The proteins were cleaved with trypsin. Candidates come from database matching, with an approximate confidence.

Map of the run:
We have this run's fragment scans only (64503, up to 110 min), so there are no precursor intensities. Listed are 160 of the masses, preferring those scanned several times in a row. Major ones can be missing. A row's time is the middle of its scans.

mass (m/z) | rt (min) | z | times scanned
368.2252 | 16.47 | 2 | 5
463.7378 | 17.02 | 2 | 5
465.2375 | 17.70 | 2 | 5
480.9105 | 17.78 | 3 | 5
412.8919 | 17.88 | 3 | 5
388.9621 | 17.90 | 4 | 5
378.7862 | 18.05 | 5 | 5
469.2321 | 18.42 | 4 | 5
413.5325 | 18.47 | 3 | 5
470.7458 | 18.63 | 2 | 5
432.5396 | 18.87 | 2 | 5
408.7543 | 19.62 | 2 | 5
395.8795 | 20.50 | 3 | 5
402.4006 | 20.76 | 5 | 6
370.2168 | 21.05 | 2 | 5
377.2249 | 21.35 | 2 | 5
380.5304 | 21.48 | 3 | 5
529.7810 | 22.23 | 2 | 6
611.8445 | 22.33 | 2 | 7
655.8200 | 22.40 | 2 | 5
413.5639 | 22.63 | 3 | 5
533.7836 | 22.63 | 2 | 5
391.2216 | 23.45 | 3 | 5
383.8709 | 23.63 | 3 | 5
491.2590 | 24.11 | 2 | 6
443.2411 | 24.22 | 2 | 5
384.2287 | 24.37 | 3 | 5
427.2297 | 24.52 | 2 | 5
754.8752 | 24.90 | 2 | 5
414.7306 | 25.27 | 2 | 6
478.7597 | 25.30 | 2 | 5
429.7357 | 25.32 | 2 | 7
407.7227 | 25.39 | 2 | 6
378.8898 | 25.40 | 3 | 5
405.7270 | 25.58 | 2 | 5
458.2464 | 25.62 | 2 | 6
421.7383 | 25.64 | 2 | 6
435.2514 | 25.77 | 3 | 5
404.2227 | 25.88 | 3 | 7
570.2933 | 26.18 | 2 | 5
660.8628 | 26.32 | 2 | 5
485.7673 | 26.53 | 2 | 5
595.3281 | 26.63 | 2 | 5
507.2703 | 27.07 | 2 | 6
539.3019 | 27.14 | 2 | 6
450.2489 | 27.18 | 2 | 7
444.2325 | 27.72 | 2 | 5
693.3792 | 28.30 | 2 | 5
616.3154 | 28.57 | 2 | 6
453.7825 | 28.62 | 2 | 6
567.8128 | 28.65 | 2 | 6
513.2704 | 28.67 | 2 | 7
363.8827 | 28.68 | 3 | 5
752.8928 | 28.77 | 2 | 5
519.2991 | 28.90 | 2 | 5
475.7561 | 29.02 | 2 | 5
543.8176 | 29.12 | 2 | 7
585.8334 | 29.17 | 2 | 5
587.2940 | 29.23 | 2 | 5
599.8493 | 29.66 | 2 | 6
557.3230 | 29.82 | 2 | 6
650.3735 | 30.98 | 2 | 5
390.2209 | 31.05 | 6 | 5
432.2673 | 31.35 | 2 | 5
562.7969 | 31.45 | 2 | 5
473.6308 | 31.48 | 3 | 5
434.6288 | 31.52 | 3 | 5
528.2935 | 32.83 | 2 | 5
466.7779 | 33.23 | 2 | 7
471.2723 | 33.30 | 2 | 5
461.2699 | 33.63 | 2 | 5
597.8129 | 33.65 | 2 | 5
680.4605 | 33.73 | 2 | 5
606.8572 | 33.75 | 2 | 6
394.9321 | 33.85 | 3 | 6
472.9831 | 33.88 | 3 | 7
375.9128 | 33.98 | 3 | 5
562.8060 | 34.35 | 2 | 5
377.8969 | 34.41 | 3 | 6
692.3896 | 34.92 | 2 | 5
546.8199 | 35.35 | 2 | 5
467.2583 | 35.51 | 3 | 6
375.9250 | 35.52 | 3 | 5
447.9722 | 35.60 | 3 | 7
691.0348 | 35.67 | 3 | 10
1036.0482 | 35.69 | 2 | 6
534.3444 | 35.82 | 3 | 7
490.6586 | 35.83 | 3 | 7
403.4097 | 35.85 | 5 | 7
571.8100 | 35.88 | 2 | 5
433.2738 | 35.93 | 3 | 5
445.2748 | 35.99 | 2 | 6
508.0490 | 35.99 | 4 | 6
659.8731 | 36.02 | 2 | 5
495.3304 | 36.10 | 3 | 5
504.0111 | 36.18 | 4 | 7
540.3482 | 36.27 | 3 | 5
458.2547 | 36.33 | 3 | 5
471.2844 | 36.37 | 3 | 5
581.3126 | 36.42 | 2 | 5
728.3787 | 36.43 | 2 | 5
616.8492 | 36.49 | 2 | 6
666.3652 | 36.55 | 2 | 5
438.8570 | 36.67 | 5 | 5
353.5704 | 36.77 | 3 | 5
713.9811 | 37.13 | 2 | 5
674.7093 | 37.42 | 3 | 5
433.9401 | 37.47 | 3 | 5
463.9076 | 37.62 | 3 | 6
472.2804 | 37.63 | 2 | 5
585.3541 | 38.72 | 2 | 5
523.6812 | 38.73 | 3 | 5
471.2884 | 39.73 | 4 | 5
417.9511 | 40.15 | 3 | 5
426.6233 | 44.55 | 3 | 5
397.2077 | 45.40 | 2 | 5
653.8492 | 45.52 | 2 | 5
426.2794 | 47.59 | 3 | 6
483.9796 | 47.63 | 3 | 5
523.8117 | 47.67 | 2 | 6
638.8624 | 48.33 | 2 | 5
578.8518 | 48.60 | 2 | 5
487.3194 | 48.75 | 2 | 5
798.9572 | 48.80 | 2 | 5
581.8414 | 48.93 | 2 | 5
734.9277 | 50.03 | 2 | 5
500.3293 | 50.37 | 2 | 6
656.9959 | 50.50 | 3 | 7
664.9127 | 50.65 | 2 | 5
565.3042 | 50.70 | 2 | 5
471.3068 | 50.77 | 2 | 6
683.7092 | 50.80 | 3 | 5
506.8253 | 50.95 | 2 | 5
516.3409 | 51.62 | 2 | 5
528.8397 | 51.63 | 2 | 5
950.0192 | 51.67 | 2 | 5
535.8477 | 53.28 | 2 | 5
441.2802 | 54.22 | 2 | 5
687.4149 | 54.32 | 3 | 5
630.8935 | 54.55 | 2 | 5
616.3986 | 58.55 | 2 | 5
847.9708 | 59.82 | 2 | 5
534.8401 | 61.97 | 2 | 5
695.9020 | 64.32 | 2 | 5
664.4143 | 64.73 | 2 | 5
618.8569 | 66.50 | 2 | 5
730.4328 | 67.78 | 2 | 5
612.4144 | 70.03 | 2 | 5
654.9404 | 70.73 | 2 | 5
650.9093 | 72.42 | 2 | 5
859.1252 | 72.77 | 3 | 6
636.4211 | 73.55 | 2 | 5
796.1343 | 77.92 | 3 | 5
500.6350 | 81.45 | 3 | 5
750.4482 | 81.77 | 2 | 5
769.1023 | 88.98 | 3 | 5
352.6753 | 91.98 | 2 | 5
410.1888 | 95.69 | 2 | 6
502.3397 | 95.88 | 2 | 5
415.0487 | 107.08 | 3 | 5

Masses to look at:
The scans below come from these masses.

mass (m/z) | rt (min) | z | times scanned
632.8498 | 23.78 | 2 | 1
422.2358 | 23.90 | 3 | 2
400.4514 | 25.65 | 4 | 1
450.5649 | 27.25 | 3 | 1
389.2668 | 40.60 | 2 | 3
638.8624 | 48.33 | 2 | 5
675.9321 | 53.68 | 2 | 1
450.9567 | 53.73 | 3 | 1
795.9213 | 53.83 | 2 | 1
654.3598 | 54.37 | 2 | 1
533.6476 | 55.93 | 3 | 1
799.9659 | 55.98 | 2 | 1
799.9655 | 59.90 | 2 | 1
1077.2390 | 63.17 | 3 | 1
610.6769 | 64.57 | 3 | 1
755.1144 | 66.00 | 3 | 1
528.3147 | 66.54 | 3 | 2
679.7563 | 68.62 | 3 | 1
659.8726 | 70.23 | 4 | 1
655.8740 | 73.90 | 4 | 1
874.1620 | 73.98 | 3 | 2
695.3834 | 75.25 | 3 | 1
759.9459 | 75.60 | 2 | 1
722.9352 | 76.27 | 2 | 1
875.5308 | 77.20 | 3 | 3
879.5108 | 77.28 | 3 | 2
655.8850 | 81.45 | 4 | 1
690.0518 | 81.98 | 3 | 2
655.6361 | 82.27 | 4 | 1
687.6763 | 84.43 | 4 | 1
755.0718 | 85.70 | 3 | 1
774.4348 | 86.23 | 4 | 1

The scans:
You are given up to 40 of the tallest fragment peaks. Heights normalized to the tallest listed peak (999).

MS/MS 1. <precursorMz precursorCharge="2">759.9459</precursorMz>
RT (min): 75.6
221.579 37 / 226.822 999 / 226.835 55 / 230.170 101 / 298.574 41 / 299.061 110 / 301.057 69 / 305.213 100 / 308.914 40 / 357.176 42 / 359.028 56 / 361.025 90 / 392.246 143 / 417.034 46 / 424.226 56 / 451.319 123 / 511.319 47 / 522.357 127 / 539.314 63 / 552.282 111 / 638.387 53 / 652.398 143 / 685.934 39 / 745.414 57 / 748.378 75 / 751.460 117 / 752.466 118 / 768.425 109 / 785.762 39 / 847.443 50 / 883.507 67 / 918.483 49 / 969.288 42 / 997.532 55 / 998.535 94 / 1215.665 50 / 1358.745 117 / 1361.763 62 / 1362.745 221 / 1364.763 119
Best candidate: (+304.21)-SFLVMDAK(+304.21) - 99%
Peak assignments: tag ion = 305.213 | b(1) = 392.246 | y(1) = 451.319 | a(2) = 511.319 | y(2) = 522.357 | b(2) = 539.314 | b(3) = 652.398 | b(4) = 751.460 | y(4) = 768.425 | b(6) = 997.532

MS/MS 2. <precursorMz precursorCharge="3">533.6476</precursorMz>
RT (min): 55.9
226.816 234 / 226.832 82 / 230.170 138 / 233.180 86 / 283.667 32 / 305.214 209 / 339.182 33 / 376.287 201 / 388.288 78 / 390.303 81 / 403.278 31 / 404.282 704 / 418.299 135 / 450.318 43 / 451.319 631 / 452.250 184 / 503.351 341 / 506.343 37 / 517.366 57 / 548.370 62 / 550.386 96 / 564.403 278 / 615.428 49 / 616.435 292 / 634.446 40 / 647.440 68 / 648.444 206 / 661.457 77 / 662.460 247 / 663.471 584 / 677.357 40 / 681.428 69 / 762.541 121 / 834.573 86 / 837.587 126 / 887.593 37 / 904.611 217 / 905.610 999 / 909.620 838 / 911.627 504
Best candidate: (+304.21)-M(+15.99)PQQIMVK(+304.21) - 90%
Peak assignments: tag ion = 305.214 | y(1) = 451.319 | b(1) = 452.250 | y(2) = 550.386 | b(3) = 677.357 | y(3) = 681.428

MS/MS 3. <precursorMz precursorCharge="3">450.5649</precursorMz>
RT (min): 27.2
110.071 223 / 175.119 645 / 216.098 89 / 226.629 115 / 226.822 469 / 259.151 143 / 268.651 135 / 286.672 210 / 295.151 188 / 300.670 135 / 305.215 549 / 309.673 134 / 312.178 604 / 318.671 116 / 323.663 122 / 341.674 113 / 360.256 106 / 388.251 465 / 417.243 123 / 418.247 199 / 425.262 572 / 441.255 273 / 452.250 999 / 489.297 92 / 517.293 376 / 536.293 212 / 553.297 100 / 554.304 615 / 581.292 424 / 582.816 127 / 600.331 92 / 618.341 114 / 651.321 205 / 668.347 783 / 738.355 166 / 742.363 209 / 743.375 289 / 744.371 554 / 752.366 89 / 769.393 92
Best candidate: (+304.21)-M(+15.99)ETNELHR - 99%
Peak assignments: imm. H = 110.071 | y(1) = 175.119 | internal TN = 216.098 | y(4)-18^2 = 268.651 | y(2)-17 = 295.151 | tag ion = 305.215 | y(2) = 312.178 | y(3) = 425.262 | b(1) = 452.250 | b(2)-64 = 517.293 | y(4)-18 = 536.293 | a(2) = 553.297 | y(4) = 554.304 | b(2) = 581.292 | b(3)-64 = 618.341 | y(5)-17 = 651.321 | y(5) = 668.347 | y(6)-17 = 752.366 | y(6) = 769.393

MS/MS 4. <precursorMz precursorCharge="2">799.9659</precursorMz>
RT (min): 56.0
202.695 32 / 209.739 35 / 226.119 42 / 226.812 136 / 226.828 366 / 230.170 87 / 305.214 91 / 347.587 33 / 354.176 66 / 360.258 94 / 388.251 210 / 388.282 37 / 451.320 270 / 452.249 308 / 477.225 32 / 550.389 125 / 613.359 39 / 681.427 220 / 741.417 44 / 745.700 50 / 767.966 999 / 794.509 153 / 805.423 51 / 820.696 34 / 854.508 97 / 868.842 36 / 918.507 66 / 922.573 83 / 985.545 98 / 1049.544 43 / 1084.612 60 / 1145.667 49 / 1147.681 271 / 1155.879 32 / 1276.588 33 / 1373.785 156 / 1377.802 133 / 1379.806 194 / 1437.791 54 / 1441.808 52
Same neutral mass as scan 2, at another charge and at about the same time. Shared peaks include scan 2's b(1), y(1), y(2) and y(3).
Best candidate: (+304.21)-M(+15.99)PQQIMVK(+304.21) - 99%
Peak assignments: tag ion = 305.214 | internal PQQ = 354.176 | y(1) = 451.320 | b(1) = 452.249 | y(2) = 550.389 | b(3)-64 = 613.359 | y(3) = 681.427 | b(4)-64 = 741.417 | prec-64^2 = 767.966 | y(4) = 794.509 | b(4) = 805.423 | b(5)-64 = 854.508 | b(5) = 918.507 | y(5) = 922.573 | b(6)-64 = 985.545 | b(6) = 1049.544 | b(7)-64 = 1084.612 | y(7) = 1147.681

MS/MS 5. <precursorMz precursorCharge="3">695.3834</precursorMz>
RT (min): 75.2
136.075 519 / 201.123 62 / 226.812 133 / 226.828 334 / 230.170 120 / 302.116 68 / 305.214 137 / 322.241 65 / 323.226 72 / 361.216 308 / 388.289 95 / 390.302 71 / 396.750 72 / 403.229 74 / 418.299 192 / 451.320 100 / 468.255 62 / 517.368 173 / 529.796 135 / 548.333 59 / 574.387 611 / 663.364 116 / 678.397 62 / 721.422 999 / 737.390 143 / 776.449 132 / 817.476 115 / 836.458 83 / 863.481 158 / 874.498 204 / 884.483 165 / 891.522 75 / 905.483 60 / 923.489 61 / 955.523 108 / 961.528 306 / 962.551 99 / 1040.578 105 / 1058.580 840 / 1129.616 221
Best candidate: (+304.21)-IVGM(+15.99)YAAPSGSTLLIDR - 99%
Peak assignments: imm. Y = 136.075 | tag ion = 305.214 | a(1) = 390.302 | y(3) = 403.229 | b(1) = 418.299 | b(2) = 517.368 | y(10)^2 = 529.796 | b(3) = 574.387 | b(4) = 721.422 | y(7) = 817.476 | y(8) = 874.498 | b(5) = 884.483 | b(6)-64 = 891.522 | b(6) = 955.523 | y(9) = 961.528 | y(10)-18 = 1040.578 | y(10) = 1058.580 | y(11) = 1129.616

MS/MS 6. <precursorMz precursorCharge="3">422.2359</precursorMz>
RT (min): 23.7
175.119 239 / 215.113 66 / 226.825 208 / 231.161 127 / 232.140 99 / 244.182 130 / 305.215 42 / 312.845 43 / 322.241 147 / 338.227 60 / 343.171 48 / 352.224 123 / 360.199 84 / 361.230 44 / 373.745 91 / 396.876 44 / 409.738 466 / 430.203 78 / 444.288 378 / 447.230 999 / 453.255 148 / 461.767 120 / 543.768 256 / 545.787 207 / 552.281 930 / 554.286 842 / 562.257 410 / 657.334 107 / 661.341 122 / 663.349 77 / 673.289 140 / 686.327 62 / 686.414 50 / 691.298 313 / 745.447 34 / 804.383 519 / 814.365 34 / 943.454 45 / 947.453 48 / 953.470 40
Best candidate: (+304.21)-RIEDSQGR - 99%
Peak assignments: y(1) = 175.119 | y(2)-17 = 215.113 | b(1)^2 = 231.161 | y(2) = 232.140 | tag ion = 305.215 | y(3)-17 = 343.171 | b(3)^2 = 352.224 | y(3) = 360.199 | b(4)^2 = 409.738 | y(4)-17 = 430.203 | y(4) = 447.230 | b(5)^2 = 453.255 | y(5) = 562.257 | y(6)-18 = 673.289 | b(3)-17 = 686.414 | y(6) = 691.298 | y(7) = 804.383

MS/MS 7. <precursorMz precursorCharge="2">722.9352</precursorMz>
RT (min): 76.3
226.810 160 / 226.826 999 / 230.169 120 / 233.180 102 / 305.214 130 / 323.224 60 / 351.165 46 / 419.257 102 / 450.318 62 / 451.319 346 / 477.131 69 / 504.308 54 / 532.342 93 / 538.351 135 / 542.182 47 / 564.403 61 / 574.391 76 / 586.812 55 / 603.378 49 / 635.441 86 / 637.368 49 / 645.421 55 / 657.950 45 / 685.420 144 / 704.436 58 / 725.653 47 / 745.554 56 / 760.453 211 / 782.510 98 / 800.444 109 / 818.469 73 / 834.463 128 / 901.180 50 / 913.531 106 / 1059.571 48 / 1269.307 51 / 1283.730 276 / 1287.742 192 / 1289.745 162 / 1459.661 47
Best candidate: (+304.21)-NLLDFSK(+304.21) - 50%; alternatively (+304.21)-NILDFSK(+304.21) - 50%
Peak assignments for the leading candidate: tag ion = 305.214 | b(1) = 419.257 | y(1) = 451.319 | b(2) = 532.342 | y(2) = 538.351 | b(3) = 645.421 | y(3) = 685.420 | b(4) = 760.453 | y(4) = 800.444 | y(5) = 913.531

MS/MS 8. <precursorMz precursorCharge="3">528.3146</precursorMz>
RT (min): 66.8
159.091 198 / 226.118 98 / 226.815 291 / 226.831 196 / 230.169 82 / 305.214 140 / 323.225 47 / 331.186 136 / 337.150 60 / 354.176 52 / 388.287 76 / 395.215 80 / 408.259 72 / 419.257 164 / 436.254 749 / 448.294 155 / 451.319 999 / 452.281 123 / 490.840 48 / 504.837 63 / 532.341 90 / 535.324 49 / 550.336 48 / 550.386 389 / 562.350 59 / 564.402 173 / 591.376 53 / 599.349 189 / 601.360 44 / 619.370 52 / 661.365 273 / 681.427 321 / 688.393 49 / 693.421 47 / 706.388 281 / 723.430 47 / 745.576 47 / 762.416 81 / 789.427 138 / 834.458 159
Compared with scan 4, the neutral mass is about 16.00 Da lighter. The peaks in common include that scan's y(1), y(2) and y(3). Shifted by that mass: scan 4's b(1) to 436.254, b(4) to 789.427.
Best candidate: (+304.21)-MPQQIMVK(+304.21) - 99%
Peak assignments: internal PQ = 226.118 | tag ion = 305.214 | internal PQQ = 354.176 | a(1) = 408.259 | b(1) = 436.254 | y(1) = 451.319 | y(2) = 550.386 | b(3) = 661.365 | y(3) = 681.427 | b(4) = 789.427

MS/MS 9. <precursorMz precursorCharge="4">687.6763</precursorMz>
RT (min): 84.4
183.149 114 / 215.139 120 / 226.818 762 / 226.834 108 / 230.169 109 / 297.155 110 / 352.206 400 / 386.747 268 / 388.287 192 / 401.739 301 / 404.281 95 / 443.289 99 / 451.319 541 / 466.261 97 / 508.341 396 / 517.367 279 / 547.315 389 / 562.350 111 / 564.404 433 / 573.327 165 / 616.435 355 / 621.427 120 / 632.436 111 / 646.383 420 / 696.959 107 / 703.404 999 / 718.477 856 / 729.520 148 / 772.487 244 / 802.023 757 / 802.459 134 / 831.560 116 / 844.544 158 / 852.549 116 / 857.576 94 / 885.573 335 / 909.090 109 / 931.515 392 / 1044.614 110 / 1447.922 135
Best candidate: (+304.21)-GNAVGVELTPLEK(+304.21)LPIGK(+304.21) - 99%
Peak assignments: internal LT = 215.139 | y(1) = 451.319 | y(2) = 508.341 | b(3) = 547.315 | internal EK(+304.21) = 562.350 | y(3) = 621.427 | y(6)^2 = 632.436 | b(4) = 646.383 | y(7)^2 = 696.959 | b(5) = 703.404 | y(4) = 718.477 | internal PLEK(+304.21) = 772.487 | y(9)^2 = 802.023 | y(5) = 831.560 | y(10)^2 = 852.549 | internal PLEK(+304.21)L = 885.573 | y(11)^2 = 909.090 | b(7) = 931.515

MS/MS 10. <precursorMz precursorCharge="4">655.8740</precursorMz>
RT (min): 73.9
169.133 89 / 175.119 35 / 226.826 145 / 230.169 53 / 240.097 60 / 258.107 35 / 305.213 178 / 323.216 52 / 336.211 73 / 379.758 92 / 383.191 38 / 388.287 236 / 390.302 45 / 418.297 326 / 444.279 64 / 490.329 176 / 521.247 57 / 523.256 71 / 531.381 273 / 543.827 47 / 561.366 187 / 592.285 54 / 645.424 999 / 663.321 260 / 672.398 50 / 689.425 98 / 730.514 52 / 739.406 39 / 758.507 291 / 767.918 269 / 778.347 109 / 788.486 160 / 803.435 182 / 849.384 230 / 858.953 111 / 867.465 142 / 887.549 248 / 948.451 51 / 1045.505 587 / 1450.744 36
Best candidate: (+304.21)-LLNLEQAGK(+304.21)PVADAASMQR - 99%
Peak assignments: y(1) = 175.119 | internal EQ-18 = 240.097 | internal EQ = 258.107 | tag ion = 305.213 | internal PVAD = 383.191 | a(1) = 390.302 | b(1) = 418.297 | internal GK(+304.21) = 490.329 | y(4) = 521.247 | y(10)^2 = 523.256 | b(2) = 531.381 | internal AGK(+304.21) = 561.366 | y(5) = 592.285 | b(3) = 645.424 | y(6) = 663.321 | internal QAGK(+304.21) = 689.425 | a(4) = 730.514 | y(11)^2 = 739.406 | b(4) = 758.507 | y(12)^2 = 767.918 | y(7) = 778.347 | b(9)^2 = 788.486 | y(13)^2 = 803.435 | y(8) = 849.384 | y(14)-17^2 = 858.953 | y(14)^2 = 867.465 | b(5) = 887.549 | y(9) = 948.451 | y(10) = 1045.505

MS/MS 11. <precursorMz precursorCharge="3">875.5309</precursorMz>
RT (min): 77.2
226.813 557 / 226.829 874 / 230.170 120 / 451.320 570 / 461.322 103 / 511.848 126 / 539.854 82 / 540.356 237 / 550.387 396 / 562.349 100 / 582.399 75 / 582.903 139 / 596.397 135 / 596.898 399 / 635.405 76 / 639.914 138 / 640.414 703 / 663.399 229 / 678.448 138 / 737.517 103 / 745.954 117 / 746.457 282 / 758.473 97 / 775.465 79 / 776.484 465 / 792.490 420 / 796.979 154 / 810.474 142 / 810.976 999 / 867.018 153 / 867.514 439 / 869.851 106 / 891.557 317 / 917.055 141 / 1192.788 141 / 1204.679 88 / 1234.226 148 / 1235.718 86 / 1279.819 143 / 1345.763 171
Best candidate: (+304.21)-K(+304.21)ALTGLSPDEIVNQVK(+304.21) - 99%
Peak assignments: y(1) = 451.320 | b(3)^2 = 461.322 | b(4)^2 = 511.848 | b(5)^2 = 540.356 | y(2) = 550.387 | b(6)^2 = 596.898 | b(7)^2 = 640.414 | y(3) = 678.448 | b(1) = 737.517 | b(9)^2 = 746.457 | y(4)-17 = 775.465 | y(4) = 792.490 | b(10)^2 = 810.976 | b(11)^2 = 867.514 | prec-17^3 = 869.851 | y(5) = 891.557 | b(12)^2 = 917.055 | b(6) = 1192.788 | b(7) = 1279.819 | y(9) = 1345.763

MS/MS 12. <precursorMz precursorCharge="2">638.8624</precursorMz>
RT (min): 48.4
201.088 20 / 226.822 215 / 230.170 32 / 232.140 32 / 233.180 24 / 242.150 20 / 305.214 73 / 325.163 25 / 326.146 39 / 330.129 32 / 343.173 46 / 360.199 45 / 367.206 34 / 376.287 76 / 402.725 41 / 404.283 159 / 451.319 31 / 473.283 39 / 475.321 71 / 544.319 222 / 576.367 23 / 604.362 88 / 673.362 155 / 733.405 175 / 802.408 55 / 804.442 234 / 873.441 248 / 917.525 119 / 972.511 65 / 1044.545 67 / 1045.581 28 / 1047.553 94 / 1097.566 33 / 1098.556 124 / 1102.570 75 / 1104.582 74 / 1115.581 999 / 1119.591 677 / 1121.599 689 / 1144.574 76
Best candidate: (+304.21)-VAEEALQGR - 99%
Peak assignments: y(2) = 232.140 | tag ion = 305.214 | internal AEE = 330.129 | y(3)-17 = 343.173 | y(3) = 360.199 | a(1) = 376.287 | b(1) = 404.283 | y(4) = 473.283 | b(2) = 475.321 | y(5) = 544.319 | a(3) = 576.367 | b(3) = 604.362 | y(6) = 673.362 | b(4) = 733.405 | y(7) = 802.408 | b(5) = 804.442 | y(8) = 873.441 | b(6) = 917.525 | b(7) = 1045.581

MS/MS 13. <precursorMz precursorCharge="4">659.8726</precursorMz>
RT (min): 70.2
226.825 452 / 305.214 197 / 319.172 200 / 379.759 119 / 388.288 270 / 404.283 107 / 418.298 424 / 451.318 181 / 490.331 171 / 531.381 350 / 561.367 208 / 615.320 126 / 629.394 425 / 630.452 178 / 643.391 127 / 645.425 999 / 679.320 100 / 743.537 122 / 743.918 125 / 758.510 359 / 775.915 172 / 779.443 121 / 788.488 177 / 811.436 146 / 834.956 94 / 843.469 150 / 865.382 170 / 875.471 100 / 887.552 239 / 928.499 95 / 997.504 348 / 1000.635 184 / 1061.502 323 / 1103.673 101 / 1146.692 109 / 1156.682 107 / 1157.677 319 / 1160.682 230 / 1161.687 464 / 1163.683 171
Compared with scan 10, the neutral mass is about 15.99 Da heavier. Recurring here: scan 10's b(1), b(2), b(3), b(4), b(5) and b(9)^2. Shifted by that mass, divided by the ion's charge: that scan's y(6) to 679.320, y(8) to 865.382, y(10) to 1061.502, y(12)^2 to 775.915, y(13)^2 to 811.436.
Best candidate: (+304.21)-LLNLEQAGK(+304.21)PVADAASM(+15.99)QR - 99%
Peak assignments: tag ion = 305.214 | b(1) = 418.298 | b(2) = 531.381 | internal AGK(+304.21) = 561.367 | y(6)-64 = 615.320 | b(3) = 645.425 | y(6) = 679.320 | y(12)-64^2 = 743.918 | b(4) = 758.510 | y(12)^2 = 775.915 | b(9)^2 = 788.488 | y(13)^2 = 811.436 | y(14)-64^2 = 843.469 | y(8) = 865.382 | y(14)^2 = 875.471 | b(5) = 887.552 | y(10)-64 = 997.504 | y(10) = 1061.502

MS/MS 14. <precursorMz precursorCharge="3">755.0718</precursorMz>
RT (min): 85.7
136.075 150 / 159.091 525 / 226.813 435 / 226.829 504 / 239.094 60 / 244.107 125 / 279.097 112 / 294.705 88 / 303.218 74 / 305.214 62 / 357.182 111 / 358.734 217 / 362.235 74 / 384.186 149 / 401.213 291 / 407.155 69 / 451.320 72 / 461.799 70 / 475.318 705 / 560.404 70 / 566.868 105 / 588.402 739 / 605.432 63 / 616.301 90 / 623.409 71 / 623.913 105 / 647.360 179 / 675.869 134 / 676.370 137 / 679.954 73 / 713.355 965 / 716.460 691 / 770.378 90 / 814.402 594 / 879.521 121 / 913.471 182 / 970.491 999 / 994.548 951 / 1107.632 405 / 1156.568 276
Best candidate: (+304.21)-GLLQYDLWGVTPSQPER - 99%
Peak assignments: imm. Y = 136.075 | imm. W = 159.091 | internal WG = 244.107 | internal YD = 279.097 | tag ion = 305.214 | y(6)^2 = 357.182 | b(1) = 362.235 | y(3)-17 = 384.186 | y(3) = 401.213 | internal QYD = 407.155 | b(2) = 475.318 | a(3) = 560.404 | b(3) = 588.402 | y(5) = 616.301 | y(6) = 713.355 | b(4) = 716.460 | y(7) = 814.402 | b(5) = 879.521 | y(8) = 913.471 | y(9) = 970.491 | b(6) = 994.548 | b(7) = 1107.632 | y(10) = 1156.568

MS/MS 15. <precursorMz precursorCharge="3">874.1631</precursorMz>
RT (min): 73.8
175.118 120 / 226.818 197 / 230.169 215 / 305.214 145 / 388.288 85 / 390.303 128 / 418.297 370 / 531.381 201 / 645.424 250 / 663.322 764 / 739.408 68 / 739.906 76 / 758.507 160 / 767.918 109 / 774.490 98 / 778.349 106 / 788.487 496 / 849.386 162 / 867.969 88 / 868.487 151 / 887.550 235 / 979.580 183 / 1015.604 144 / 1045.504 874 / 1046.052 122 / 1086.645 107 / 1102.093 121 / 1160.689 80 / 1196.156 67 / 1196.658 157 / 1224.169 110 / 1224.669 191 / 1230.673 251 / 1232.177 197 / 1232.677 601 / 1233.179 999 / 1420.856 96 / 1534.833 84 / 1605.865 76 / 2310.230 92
The same neutral mass as scan 10, at another charge and at about the same time. Shared peaks include that scan's b(9)^2, y(1), y(6), y(7), y(8), y(10), y(11)^2 and y(12)^2.
Best candidate: (+304.21)-LLNLEQAGK(+304.21)PVADAASMQR - 99%
Peak assignments: y(1) = 175.118 | tag ion = 305.214 | a(1) = 390.303 | b(1) = 418.297 | b(2) = 531.381 | b(3) = 645.424 | y(6) = 663.322 | y(11)^2 = 739.408 | y(11)^2+i = 739.906 | b(4) = 758.507 | y(12)^2 = 767.918 | y(7) = 778.349 | b(9)^2 = 788.487 | y(8) = 849.386 | prec-17^3 = 868.487 | b(5) = 887.550 | b(13)^2 = 979.580 | b(6) = 1015.604 | y(10) = 1045.504 | b(7) = 1086.645 | y(18)^2 = 1102.093 | y(12) = 1534.833 | y(13) = 1605.865

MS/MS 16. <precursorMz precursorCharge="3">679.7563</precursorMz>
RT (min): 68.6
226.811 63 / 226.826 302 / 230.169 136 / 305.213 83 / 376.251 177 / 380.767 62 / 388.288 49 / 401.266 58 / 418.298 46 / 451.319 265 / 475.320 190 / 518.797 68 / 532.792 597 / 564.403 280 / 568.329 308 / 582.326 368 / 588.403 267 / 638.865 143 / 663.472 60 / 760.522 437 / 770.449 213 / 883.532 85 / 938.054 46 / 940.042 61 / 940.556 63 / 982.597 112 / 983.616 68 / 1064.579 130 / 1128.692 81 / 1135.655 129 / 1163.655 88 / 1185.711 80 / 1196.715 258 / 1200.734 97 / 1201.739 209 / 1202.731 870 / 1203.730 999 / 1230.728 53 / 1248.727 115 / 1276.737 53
Best candidate: (+304.21)-RYSAAPNVIPVIK(+304.21) isolated at M+1 - 99%
Peak assignments: tag ion = 305.213 | y(4)^2 = 380.767 | y(1) = 451.319 | b(7)^2 = 532.792 | y(2) = 564.403 | b(8)^2 = 582.326 | b(9)^2 = 638.865 | y(3) = 663.472 | y(4) = 760.522 | b(7) = 1064.579 | a(8) = 1135.655 | b(8) = 1163.655 | b(9) = 1276.737

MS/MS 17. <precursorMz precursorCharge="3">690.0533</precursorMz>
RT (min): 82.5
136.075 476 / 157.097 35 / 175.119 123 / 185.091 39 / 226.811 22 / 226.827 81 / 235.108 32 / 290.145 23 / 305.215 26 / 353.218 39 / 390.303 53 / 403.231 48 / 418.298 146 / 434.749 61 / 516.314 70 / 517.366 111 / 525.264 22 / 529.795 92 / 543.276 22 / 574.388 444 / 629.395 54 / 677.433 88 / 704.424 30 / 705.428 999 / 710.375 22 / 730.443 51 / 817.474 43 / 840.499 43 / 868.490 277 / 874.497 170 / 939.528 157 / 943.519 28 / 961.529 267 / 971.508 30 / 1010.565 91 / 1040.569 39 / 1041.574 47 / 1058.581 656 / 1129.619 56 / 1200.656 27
Against scan 5, the neutral mass is about 15.99 Da lighter. Recurring here: that scan's b(3), y(3), y(7), y(8), y(9), y(10), y(10)^2 and y(11). Moved by the same mass: scan 5's b(4) to 705.428, b(5) to 868.490, b(6) to 939.528.
Best candidate: (+304.21)-IVGMYAAPSGSTLLIDR - 99%
Peak assignments: imm. Y = 136.075 | internal VG = 157.097 | y(1) = 175.119 | internal PS = 185.091 | internal YA = 235.108 | y(2) = 290.145 | tag ion = 305.215 | a(1) = 390.303 | y(3) = 403.231 | b(1) = 418.298 | y(4) = 516.314 | b(2) = 517.366 | y(10)^2 = 529.795 | internal PSGSTL = 543.276 | b(3) = 574.388 | y(5) = 629.395 | a(4) = 677.433 | b(4) = 705.428 | y(6) = 730.443 | y(7) = 817.474 | a(5) = 840.499 | b(5) = 868.490 | y(8) = 874.497 | b(6) = 939.528 | y(9)-18 = 943.519 | y(9) = 961.529 | b(7) = 1010.565 | y(10)-18 = 1040.569 | y(10)-18+i = 1041.574 | y(10) = 1058.581 | y(11) = 1129.619 | y(12) = 1200.656

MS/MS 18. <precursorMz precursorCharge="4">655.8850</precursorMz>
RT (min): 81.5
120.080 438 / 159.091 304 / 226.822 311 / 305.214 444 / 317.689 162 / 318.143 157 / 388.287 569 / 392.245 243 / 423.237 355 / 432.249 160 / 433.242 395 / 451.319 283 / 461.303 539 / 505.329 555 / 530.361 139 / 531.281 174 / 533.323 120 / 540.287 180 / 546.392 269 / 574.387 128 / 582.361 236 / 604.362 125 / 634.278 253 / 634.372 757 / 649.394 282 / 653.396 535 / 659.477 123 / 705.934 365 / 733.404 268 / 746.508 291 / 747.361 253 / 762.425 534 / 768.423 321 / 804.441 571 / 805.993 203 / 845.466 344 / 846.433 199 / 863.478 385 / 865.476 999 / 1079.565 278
Best candidate: (+304.21)-SIEQTFSIIK(+304.21)PN(+0.98)AMK(+304.21) - 99%
Peak assignments: imm. F = 120.080 | tag ion = 305.214 | b(1) = 392.245 | y(5)^2 = 433.242 | y(1) = 451.319 | b(2) = 505.329 | internal K(+304.21)P = 530.361 | internal IK(+304.21) = 546.392 | y(2) = 582.361 | b(3) = 634.372 | y(6)^2 = 649.394 | y(3) = 653.396 | internal IIK(+304.21) = 659.477 | y(7)^2 = 705.934 | internal SIIK(+304.21) = 746.508 | b(4) = 762.425 | y(4) = 768.423 | y(9)^2 = 805.993 | b(5)-18 = 845.466 | b(5) = 863.478 | y(5) = 865.476 | b(7)-18 = 1079.565

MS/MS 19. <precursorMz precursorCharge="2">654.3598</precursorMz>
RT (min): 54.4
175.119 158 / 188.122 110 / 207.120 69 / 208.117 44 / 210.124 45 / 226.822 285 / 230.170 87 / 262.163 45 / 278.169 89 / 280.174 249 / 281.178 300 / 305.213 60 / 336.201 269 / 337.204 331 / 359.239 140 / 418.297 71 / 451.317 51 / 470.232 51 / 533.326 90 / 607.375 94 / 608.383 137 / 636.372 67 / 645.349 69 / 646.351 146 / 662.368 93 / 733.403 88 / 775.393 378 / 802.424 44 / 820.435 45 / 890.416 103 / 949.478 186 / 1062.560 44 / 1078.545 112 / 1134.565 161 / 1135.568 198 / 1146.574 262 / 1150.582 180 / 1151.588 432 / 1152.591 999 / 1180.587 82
Best candidate: (+304.21)-LDEASELAR - 99%
Peak assignments: y(1) = 175.119 | tag ion = 305.213 | y(3) = 359.239 | b(1) = 418.297 | b(2) = 533.326 | prec-18^2 = 645.349 | y(6) = 646.351 | b(3) = 662.368 | b(4) = 733.403 | y(7) = 775.393 | b(5)-18 = 802.424 | b(5) = 820.435 | y(8) = 890.416 | b(6) = 949.478 | b(7) = 1062.560

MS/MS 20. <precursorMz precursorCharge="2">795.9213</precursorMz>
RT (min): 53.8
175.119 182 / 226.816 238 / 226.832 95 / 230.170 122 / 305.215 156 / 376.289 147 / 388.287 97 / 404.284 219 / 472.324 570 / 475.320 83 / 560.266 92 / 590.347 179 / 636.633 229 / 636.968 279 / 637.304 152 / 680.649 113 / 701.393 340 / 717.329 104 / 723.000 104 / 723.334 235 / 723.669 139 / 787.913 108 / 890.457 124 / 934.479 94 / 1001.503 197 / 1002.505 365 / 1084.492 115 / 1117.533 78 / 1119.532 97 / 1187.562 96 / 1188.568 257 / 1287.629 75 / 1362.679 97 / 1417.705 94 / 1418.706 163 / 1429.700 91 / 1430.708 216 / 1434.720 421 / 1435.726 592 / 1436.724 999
Best candidate: (+304.21)-VADNADNDALLR - 99%
Peak assignments: y(1) = 175.119 | tag ion = 305.215 | a(1) = 376.289 | b(1) = 404.284 | y(4) = 472.324 | b(2) = 475.320 | b(3) = 590.347 | y(6) = 701.393 | b(6) = 890.457 | y(9) = 1001.503 | b(8) = 1119.532 | y(11) = 1187.562

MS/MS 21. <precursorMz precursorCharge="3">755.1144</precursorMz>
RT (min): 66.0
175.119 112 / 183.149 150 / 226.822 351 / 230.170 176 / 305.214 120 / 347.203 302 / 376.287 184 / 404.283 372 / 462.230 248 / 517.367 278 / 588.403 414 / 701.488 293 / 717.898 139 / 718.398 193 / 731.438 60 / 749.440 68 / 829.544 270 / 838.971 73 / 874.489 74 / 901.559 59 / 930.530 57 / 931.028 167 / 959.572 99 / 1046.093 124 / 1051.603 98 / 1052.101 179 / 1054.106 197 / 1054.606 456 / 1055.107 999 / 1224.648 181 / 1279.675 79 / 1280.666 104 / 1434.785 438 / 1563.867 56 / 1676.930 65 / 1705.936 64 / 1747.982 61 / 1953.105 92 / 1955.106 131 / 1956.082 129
Best candidate: (+304.21)-VIALQPISQK(+304.21)DDATR - 99%
Peak assignments: y(1) = 175.119 | tag ion = 305.214 | y(3) = 347.203 | a(1) = 376.287 | b(1) = 404.283 | y(4) = 462.230 | b(2) = 517.367 | b(3) = 588.403 | b(4) = 701.488 | y(10)^2 = 717.898 | y(10)^2+i = 718.398 | prec-17^3 = 749.440 | b(5) = 829.544 | b(11)^2 = 901.559 | y(14)^2 = 930.530 | y(8) = 1224.648 | y(10) = 1434.785

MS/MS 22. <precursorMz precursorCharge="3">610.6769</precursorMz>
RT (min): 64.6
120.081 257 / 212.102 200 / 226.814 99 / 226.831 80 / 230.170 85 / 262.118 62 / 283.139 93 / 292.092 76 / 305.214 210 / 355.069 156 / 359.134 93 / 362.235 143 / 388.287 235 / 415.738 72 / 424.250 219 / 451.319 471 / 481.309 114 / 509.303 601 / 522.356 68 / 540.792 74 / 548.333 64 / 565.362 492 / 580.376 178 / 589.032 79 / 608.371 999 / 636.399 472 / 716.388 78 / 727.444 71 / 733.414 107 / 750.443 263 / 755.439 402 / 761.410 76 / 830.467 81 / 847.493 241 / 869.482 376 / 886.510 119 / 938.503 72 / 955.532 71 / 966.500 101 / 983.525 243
Best candidate: (+304.21)-GFVFNNPNANK(+304.21) - 99%
Peak assignments: imm. F = 120.081 | internal NP = 212.102 | internal FN = 262.118 | internal PNA = 283.139 | tag ion = 305.214 | b(1) = 362.235 | y(5)-17^2 = 415.738 | y(5)^2 = 424.250 | y(1) = 451.319 | a(2) = 481.309 | b(2) = 509.303 | y(2)-17 = 548.333 | y(2) = 565.362 | a(3) = 580.376 | b(3) = 608.371 | y(3) = 636.399 | a(4) = 727.444 | y(4)-17 = 733.414 | y(4) = 750.443 | b(4) = 755.439 | y(5)-17 = 830.467 | y(5) = 847.493 | b(5) = 869.482 | a(6) = 955.532 | b(6)-17 = 966.500 | b(6) = 983.525

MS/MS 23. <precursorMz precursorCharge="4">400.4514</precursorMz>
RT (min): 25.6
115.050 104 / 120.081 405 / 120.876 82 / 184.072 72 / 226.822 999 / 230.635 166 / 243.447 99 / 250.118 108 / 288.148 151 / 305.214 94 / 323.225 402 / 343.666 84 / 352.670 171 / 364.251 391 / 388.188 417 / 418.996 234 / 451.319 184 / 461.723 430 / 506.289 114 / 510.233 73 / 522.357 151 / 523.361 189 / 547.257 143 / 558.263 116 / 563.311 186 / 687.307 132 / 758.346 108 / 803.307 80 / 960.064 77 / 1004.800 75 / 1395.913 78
Best candidate: (+304.21)-GGSGNFAEDRER - 99%
Peak assignments: imm. F = 120.081 | y(3)^2 = 230.635 | y(4)^2 = 288.148 | tag ion = 305.214 | y(5)-18^2 = 343.666 | y(5)^2 = 352.670 | y(6)^2 = 388.188 | y(7)^2 = 461.723 | b(3) = 506.289 | y(8)-17^2 = 510.233 | y(9)^2 = 547.257 | y(4)-17 = 558.263 | b(4) = 563.311 | y(5)-17 = 687.307 | y(6)-17 = 758.346

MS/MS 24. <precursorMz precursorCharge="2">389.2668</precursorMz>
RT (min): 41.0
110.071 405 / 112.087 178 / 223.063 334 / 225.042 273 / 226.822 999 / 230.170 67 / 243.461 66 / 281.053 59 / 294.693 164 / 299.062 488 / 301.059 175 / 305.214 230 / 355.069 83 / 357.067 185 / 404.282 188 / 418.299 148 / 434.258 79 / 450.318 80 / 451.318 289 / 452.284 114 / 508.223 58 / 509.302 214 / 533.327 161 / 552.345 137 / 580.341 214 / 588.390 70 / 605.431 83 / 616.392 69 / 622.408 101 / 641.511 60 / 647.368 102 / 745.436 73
Best candidate: no peptide assigned

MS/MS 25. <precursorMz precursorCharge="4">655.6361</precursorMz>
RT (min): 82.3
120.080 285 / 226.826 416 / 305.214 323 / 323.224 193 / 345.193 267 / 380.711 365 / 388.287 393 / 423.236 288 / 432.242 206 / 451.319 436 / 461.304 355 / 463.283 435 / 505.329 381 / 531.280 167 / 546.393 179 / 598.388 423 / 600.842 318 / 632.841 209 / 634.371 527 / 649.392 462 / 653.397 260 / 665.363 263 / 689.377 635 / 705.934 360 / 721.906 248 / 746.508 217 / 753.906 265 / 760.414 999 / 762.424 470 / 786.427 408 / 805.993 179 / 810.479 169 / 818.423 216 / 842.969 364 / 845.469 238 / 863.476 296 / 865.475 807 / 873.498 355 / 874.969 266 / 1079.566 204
Compared with scan 18, this peptide measures about 1.00 Da lighter. The peaks in common include that scan's b(2), b(3), b(4), b(5), y(1) and y(3).
Best candidate: (+304.21)-SIEQTFSIIK(+304.21)PNAMK(+304.21) - 90%
Peak assignments: imm. F = 120.080 | tag ion = 305.214 | y(1) = 451.319 | b(2) = 505.329 | b(3) = 634.371 | y(3) = 653.397 | internal SIIK(+304.21) = 746.508 | b(4) = 762.424 | b(5)-18 = 845.469 | b(5) = 863.476 | b(7)-18 = 1079.566

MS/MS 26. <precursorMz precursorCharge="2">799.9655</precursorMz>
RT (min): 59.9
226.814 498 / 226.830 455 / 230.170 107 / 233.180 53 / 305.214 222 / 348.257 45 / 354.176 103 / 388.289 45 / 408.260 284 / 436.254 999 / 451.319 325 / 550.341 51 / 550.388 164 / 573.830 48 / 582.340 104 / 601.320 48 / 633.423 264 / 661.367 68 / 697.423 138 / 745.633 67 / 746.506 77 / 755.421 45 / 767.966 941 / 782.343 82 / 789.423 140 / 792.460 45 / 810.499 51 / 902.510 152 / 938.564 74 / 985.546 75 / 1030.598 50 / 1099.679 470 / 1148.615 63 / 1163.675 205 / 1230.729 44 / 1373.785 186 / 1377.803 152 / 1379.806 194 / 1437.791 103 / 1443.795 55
Against scan 8, the neutral mass is about 15.99 Da heavier. The peaks in common include scan 8's b(1), b(3), b(4), y(1) and y(2). Shifted by that mass: scan 8's y(3) to 697.423.
Best candidate: (+304.21)-MPQQIM(+15.99)VK(+304.21) - 99%
Peak assignments: tag ion = 305.214 | internal PQQ = 354.176 | a(1) = 408.260 | b(1) = 436.254 | y(1) = 451.319 | y(7)-64^2 = 550.341 | y(2) = 550.388 | y(7)-17^2 = 573.830 | y(7)^2 = 582.340 | y(3)-64 = 633.423 | b(3) = 661.367 | y(3) = 697.423 | y(4)-64 = 746.506 | prec-64^2 = 767.966 | b(4) = 789.423 | y(4) = 810.499 | b(5) = 902.510 | y(5) = 938.564 | b(6)-64 = 985.546 | y(7)-64 = 1099.679 | b(7) = 1148.615 | y(7) = 1163.675

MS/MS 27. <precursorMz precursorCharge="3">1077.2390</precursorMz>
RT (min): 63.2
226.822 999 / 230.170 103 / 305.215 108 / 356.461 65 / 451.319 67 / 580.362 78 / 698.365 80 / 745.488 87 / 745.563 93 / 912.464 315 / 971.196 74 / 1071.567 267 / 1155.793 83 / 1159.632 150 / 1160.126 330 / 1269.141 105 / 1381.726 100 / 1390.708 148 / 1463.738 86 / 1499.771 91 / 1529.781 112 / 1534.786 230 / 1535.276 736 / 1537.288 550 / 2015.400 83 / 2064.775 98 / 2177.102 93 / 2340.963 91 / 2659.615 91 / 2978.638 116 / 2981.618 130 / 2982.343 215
Best candidate: (+304.21)-YTEVDGNRDTEEVYK(+304.21)EIEK(+304.21) - 90%
Peak assignments: tag ion = 305.215 | y(1) = 451.319 | y(2) = 580.362 | b(3) = 698.365 | b(5) = 912.464 | prec-17^3 = 1071.567 | y(14)^2 = 1159.632 | y(14)^2+i = 1160.126 | b(16)^2 = 1269.141 | y(18)^2 = 1381.726

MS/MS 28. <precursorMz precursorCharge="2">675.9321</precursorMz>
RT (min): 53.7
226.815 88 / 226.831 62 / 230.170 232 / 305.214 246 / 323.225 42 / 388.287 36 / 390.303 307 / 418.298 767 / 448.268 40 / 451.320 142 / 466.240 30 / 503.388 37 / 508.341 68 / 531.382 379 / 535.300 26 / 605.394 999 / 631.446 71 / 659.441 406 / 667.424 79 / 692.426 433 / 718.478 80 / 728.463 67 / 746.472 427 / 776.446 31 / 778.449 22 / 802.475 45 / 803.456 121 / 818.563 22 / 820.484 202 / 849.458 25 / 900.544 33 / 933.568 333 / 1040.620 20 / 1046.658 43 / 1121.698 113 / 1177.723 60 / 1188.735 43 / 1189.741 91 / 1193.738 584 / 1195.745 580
Best candidate: (+304.21)-IIQSPGK(+304.21) - 99%
Peak assignments: tag ion = 305.214 | a(1) = 390.303 | b(1) = 418.298 | y(1) = 451.320 | a(2) = 503.388 | y(2) = 508.341 | b(2) = 531.382 | y(3) = 605.394 | a(3) = 631.446 | b(3) = 659.441 | prec-17^2 = 667.424 | y(4) = 692.426 | a(4) = 718.478 | b(4)-18 = 728.463 | b(4) = 746.472 | y(5)-18 = 802.475 | y(5)-17 = 803.456 | y(5) = 820.484 | b(6) = 900.544 | y(6) = 933.568

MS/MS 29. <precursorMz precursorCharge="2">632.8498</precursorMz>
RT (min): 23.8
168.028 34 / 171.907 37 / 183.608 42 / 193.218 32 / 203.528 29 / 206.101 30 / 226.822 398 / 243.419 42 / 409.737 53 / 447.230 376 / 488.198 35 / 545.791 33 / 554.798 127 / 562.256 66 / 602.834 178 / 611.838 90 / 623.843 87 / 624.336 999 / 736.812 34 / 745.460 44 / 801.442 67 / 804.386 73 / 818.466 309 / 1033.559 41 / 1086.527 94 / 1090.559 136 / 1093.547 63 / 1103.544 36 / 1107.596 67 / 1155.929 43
Same neutral mass as scan 6, in a different charge state and at about the same time. Shared peaks include that scan's b(4)^2, y(4), y(5) and y(7).
Best candidate: (+304.21)-RIEDSQGR - 98%
Peak assignments: b(4)^2 = 409.737 | y(4) = 447.230 | b(7)^2 = 545.791 | y(5) = 562.256 | prec-18^2 = 623.843 | prec-17^2 = 624.336 | b(4)-17 = 801.442 | y(7) = 804.386 | b(4) = 818.466 | b(6) = 1033.559

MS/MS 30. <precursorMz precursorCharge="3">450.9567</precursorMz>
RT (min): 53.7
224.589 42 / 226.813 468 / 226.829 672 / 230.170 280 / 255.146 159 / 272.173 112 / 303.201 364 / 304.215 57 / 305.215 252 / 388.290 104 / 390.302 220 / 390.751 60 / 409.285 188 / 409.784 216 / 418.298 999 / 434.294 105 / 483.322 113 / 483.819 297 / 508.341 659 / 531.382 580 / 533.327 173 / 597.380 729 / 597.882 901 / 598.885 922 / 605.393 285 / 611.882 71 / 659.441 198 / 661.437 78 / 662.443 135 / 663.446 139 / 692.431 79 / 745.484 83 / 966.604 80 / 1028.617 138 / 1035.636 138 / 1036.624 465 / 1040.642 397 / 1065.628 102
The same neutral mass as scan 28, at another charge and at about the same time. The peaks in common include that scan's b(1), b(2), b(3), y(2), y(3) and y(4).
Best candidate: (+304.21)-IIQSPGK(+304.21) - 95%
Peak assignments: y(3)^2 = 303.201 | tag ion = 305.215 | a(1) = 390.302 | b(1) = 418.298 | y(1)-17 = 434.294 | y(2) = 508.341 | b(2) = 531.382 | y(3) = 605.393 | b(3) = 659.441 | y(4) = 692.431

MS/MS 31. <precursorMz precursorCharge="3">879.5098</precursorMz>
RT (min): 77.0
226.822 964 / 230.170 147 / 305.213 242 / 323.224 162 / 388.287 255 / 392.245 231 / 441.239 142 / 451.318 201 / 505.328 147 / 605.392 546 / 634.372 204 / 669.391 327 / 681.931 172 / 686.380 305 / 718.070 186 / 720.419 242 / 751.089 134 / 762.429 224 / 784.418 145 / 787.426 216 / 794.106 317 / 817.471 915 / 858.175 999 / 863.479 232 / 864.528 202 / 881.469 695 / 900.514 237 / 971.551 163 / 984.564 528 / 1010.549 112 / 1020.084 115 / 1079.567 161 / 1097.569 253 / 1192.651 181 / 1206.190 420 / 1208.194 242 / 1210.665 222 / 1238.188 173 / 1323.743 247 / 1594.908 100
Against scan 18, this peptide measures about 16.00 Da heavier. Shared peaks include scan 18's b(1), b(2), b(3), b(4), b(5) and y(1). Shifted by that mass, divided by the ion's charge: scan 18's y(3) to 669.391, y(4) to 784.418, y(5) to 881.469, y(5)^2 to 441.239.
Best candidate: (+304.21)-SIEQTFSIIK(+304.21)PN(+0.98)AM(+15.99)K(+304.21) - 99%
Peak assignments: tag ion = 305.213 | b(1) = 392.245 | y(5)^2 = 441.239 | y(1) = 451.318 | b(2) = 505.328 | y(3)-64 = 605.392 | b(3) = 634.372 | y(3) = 669.391 | y(4)-64 = 720.419 | b(4) = 762.429 | y(4) = 784.418 | y(5)-64 = 817.471 | prec-64^3 = 858.175 | b(5) = 863.479 | y(5) = 881.469 | b(12)^2 = 984.564 | b(6) = 1010.549 | b(13)^2 = 1020.084 | b(7)-18 = 1079.567 | b(7) = 1097.569 | b(8)-18 = 1192.651 | b(8) = 1210.665 | b(9) = 1323.743

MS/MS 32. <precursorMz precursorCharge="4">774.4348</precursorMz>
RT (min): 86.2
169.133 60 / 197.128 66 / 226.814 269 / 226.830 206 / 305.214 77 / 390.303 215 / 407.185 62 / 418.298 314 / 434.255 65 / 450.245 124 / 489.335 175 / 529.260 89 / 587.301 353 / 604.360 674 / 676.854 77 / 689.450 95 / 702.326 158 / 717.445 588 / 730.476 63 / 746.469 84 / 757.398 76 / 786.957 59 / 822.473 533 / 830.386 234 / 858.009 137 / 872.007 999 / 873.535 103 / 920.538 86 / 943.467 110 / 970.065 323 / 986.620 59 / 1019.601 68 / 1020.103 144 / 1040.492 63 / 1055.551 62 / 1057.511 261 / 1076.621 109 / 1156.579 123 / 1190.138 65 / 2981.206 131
Best candidate: (+304.21)-EGLLGVIPFRGEAVPVVNLQDHGFAR - 99%
Peak assignments: internal VP-28 = 169.133 | internal VP = 197.128 | tag ion = 305.214 | y(7)-17^2 = 407.185 | b(1) = 434.255 | y(4) = 450.245 | y(9)^2 = 529.260 | y(5) = 587.301 | b(3) = 604.360 | y(12)^2 = 676.854 | a(4) = 689.450 | y(6) = 702.326 | b(4) = 717.445 | b(12)^2 = 786.957 | b(13)^2 = 822.473 | y(7) = 830.386 | b(14)^2 = 872.007 | b(6) = 873.535 | b(15)^2 = 920.538 | y(8) = 943.467 | b(16)^2 = 970.065 | b(7) = 986.620 | b(17)^2 = 1019.601 | b(17)^2+i = 1020.103 | y(9)-17 = 1040.492 | y(9) = 1057.511 | b(18)^2 = 1076.621 | y(10) = 1156.579

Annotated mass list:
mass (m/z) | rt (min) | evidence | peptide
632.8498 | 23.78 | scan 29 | (+304.21)-RIEDSQGR
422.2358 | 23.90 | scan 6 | (+304.21)-RIEDSQGR
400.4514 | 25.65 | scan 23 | (+304.21)-GGSGNFAEDRER
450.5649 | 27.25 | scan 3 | (+304.21)-M(+15.99)ETNELHR
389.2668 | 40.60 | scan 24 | no label
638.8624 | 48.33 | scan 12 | (+304.21)-VAEEALQGR
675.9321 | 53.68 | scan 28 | (+304.21)-IIQSPGK(+304.21)
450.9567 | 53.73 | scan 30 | (+304.21)-IIQSPGK(+304.21)
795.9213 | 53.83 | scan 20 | (+304.21)-VADNADNDALLR
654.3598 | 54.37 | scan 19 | (+304.21)-LDEASELAR
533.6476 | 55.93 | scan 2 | (+304.21)-M(+15.99)PQQIMVK(+304.21)
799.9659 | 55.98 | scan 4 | (+304.21)-M(+15.99)PQQIMVK(+304.21)
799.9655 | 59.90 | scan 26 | (+304.21)-MPQQIM(+15.99)VK(+304.21)
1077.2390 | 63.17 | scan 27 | (+304.21)-YTEVDGNRDTEEVYK(+304.21)EIEK(+304.21)
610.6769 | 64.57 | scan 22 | (+304.21)-GFVFNNPNANK(+304.21)
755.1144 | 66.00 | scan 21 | (+304.21)-VIALQPISQK(+304.21)DDATR
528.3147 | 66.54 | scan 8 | (+304.21)-MPQQIMVK(+304.21)
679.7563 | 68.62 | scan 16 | (+304.21)-RYSAAPNVIPVIK(+304.21) isolated at M+1
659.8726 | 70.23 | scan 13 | (+304.21)-LLNLEQAGK(+304.21)PVADAASM(+15.99)QR
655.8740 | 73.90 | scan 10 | (+304.21)-LLNLEQAGK(+304.21)PVADAASMQR
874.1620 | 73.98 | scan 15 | (+304.21)-LLNLEQAGK(+304.21)PVADAASMQR
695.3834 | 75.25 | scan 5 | (+304.21)-IVGM(+15.99)YAAPSGSTLLIDR
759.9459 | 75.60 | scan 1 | (+304.21)-SFLVMDAK(+304.21)
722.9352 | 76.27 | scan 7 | (+304.21)-NLLDFSK(+304.21) (I or L uncertain)
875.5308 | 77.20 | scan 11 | (+304.21)-K(+304.21)ALTGLSPDEIVNQVK(+304.21)
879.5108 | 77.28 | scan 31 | (+304.21)-SIEQTFSIIK(+304.21)PN(+0.98)AM(+15.99)K(+304.21)
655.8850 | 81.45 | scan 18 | (+304.21)-SIEQTFSIIK(+304.21)PN(+0.98)AMK(+304.21)
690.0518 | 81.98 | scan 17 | (+304.21)-IVGMYAAPSGSTLLIDR
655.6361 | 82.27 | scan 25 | (+304.21)-SIEQTFSIIK(+304.21)PNAMK(+304.21)
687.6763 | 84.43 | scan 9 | (+304.21)-GNAVGVELTPLEK(+304.21)LPIGK(+304.21)
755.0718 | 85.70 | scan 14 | (+304.21)-GLLQYDLWGVTPSQPER
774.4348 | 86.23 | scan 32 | (+304.21)-EGLLGVIPFRGEAVPVVNLQDHGFAR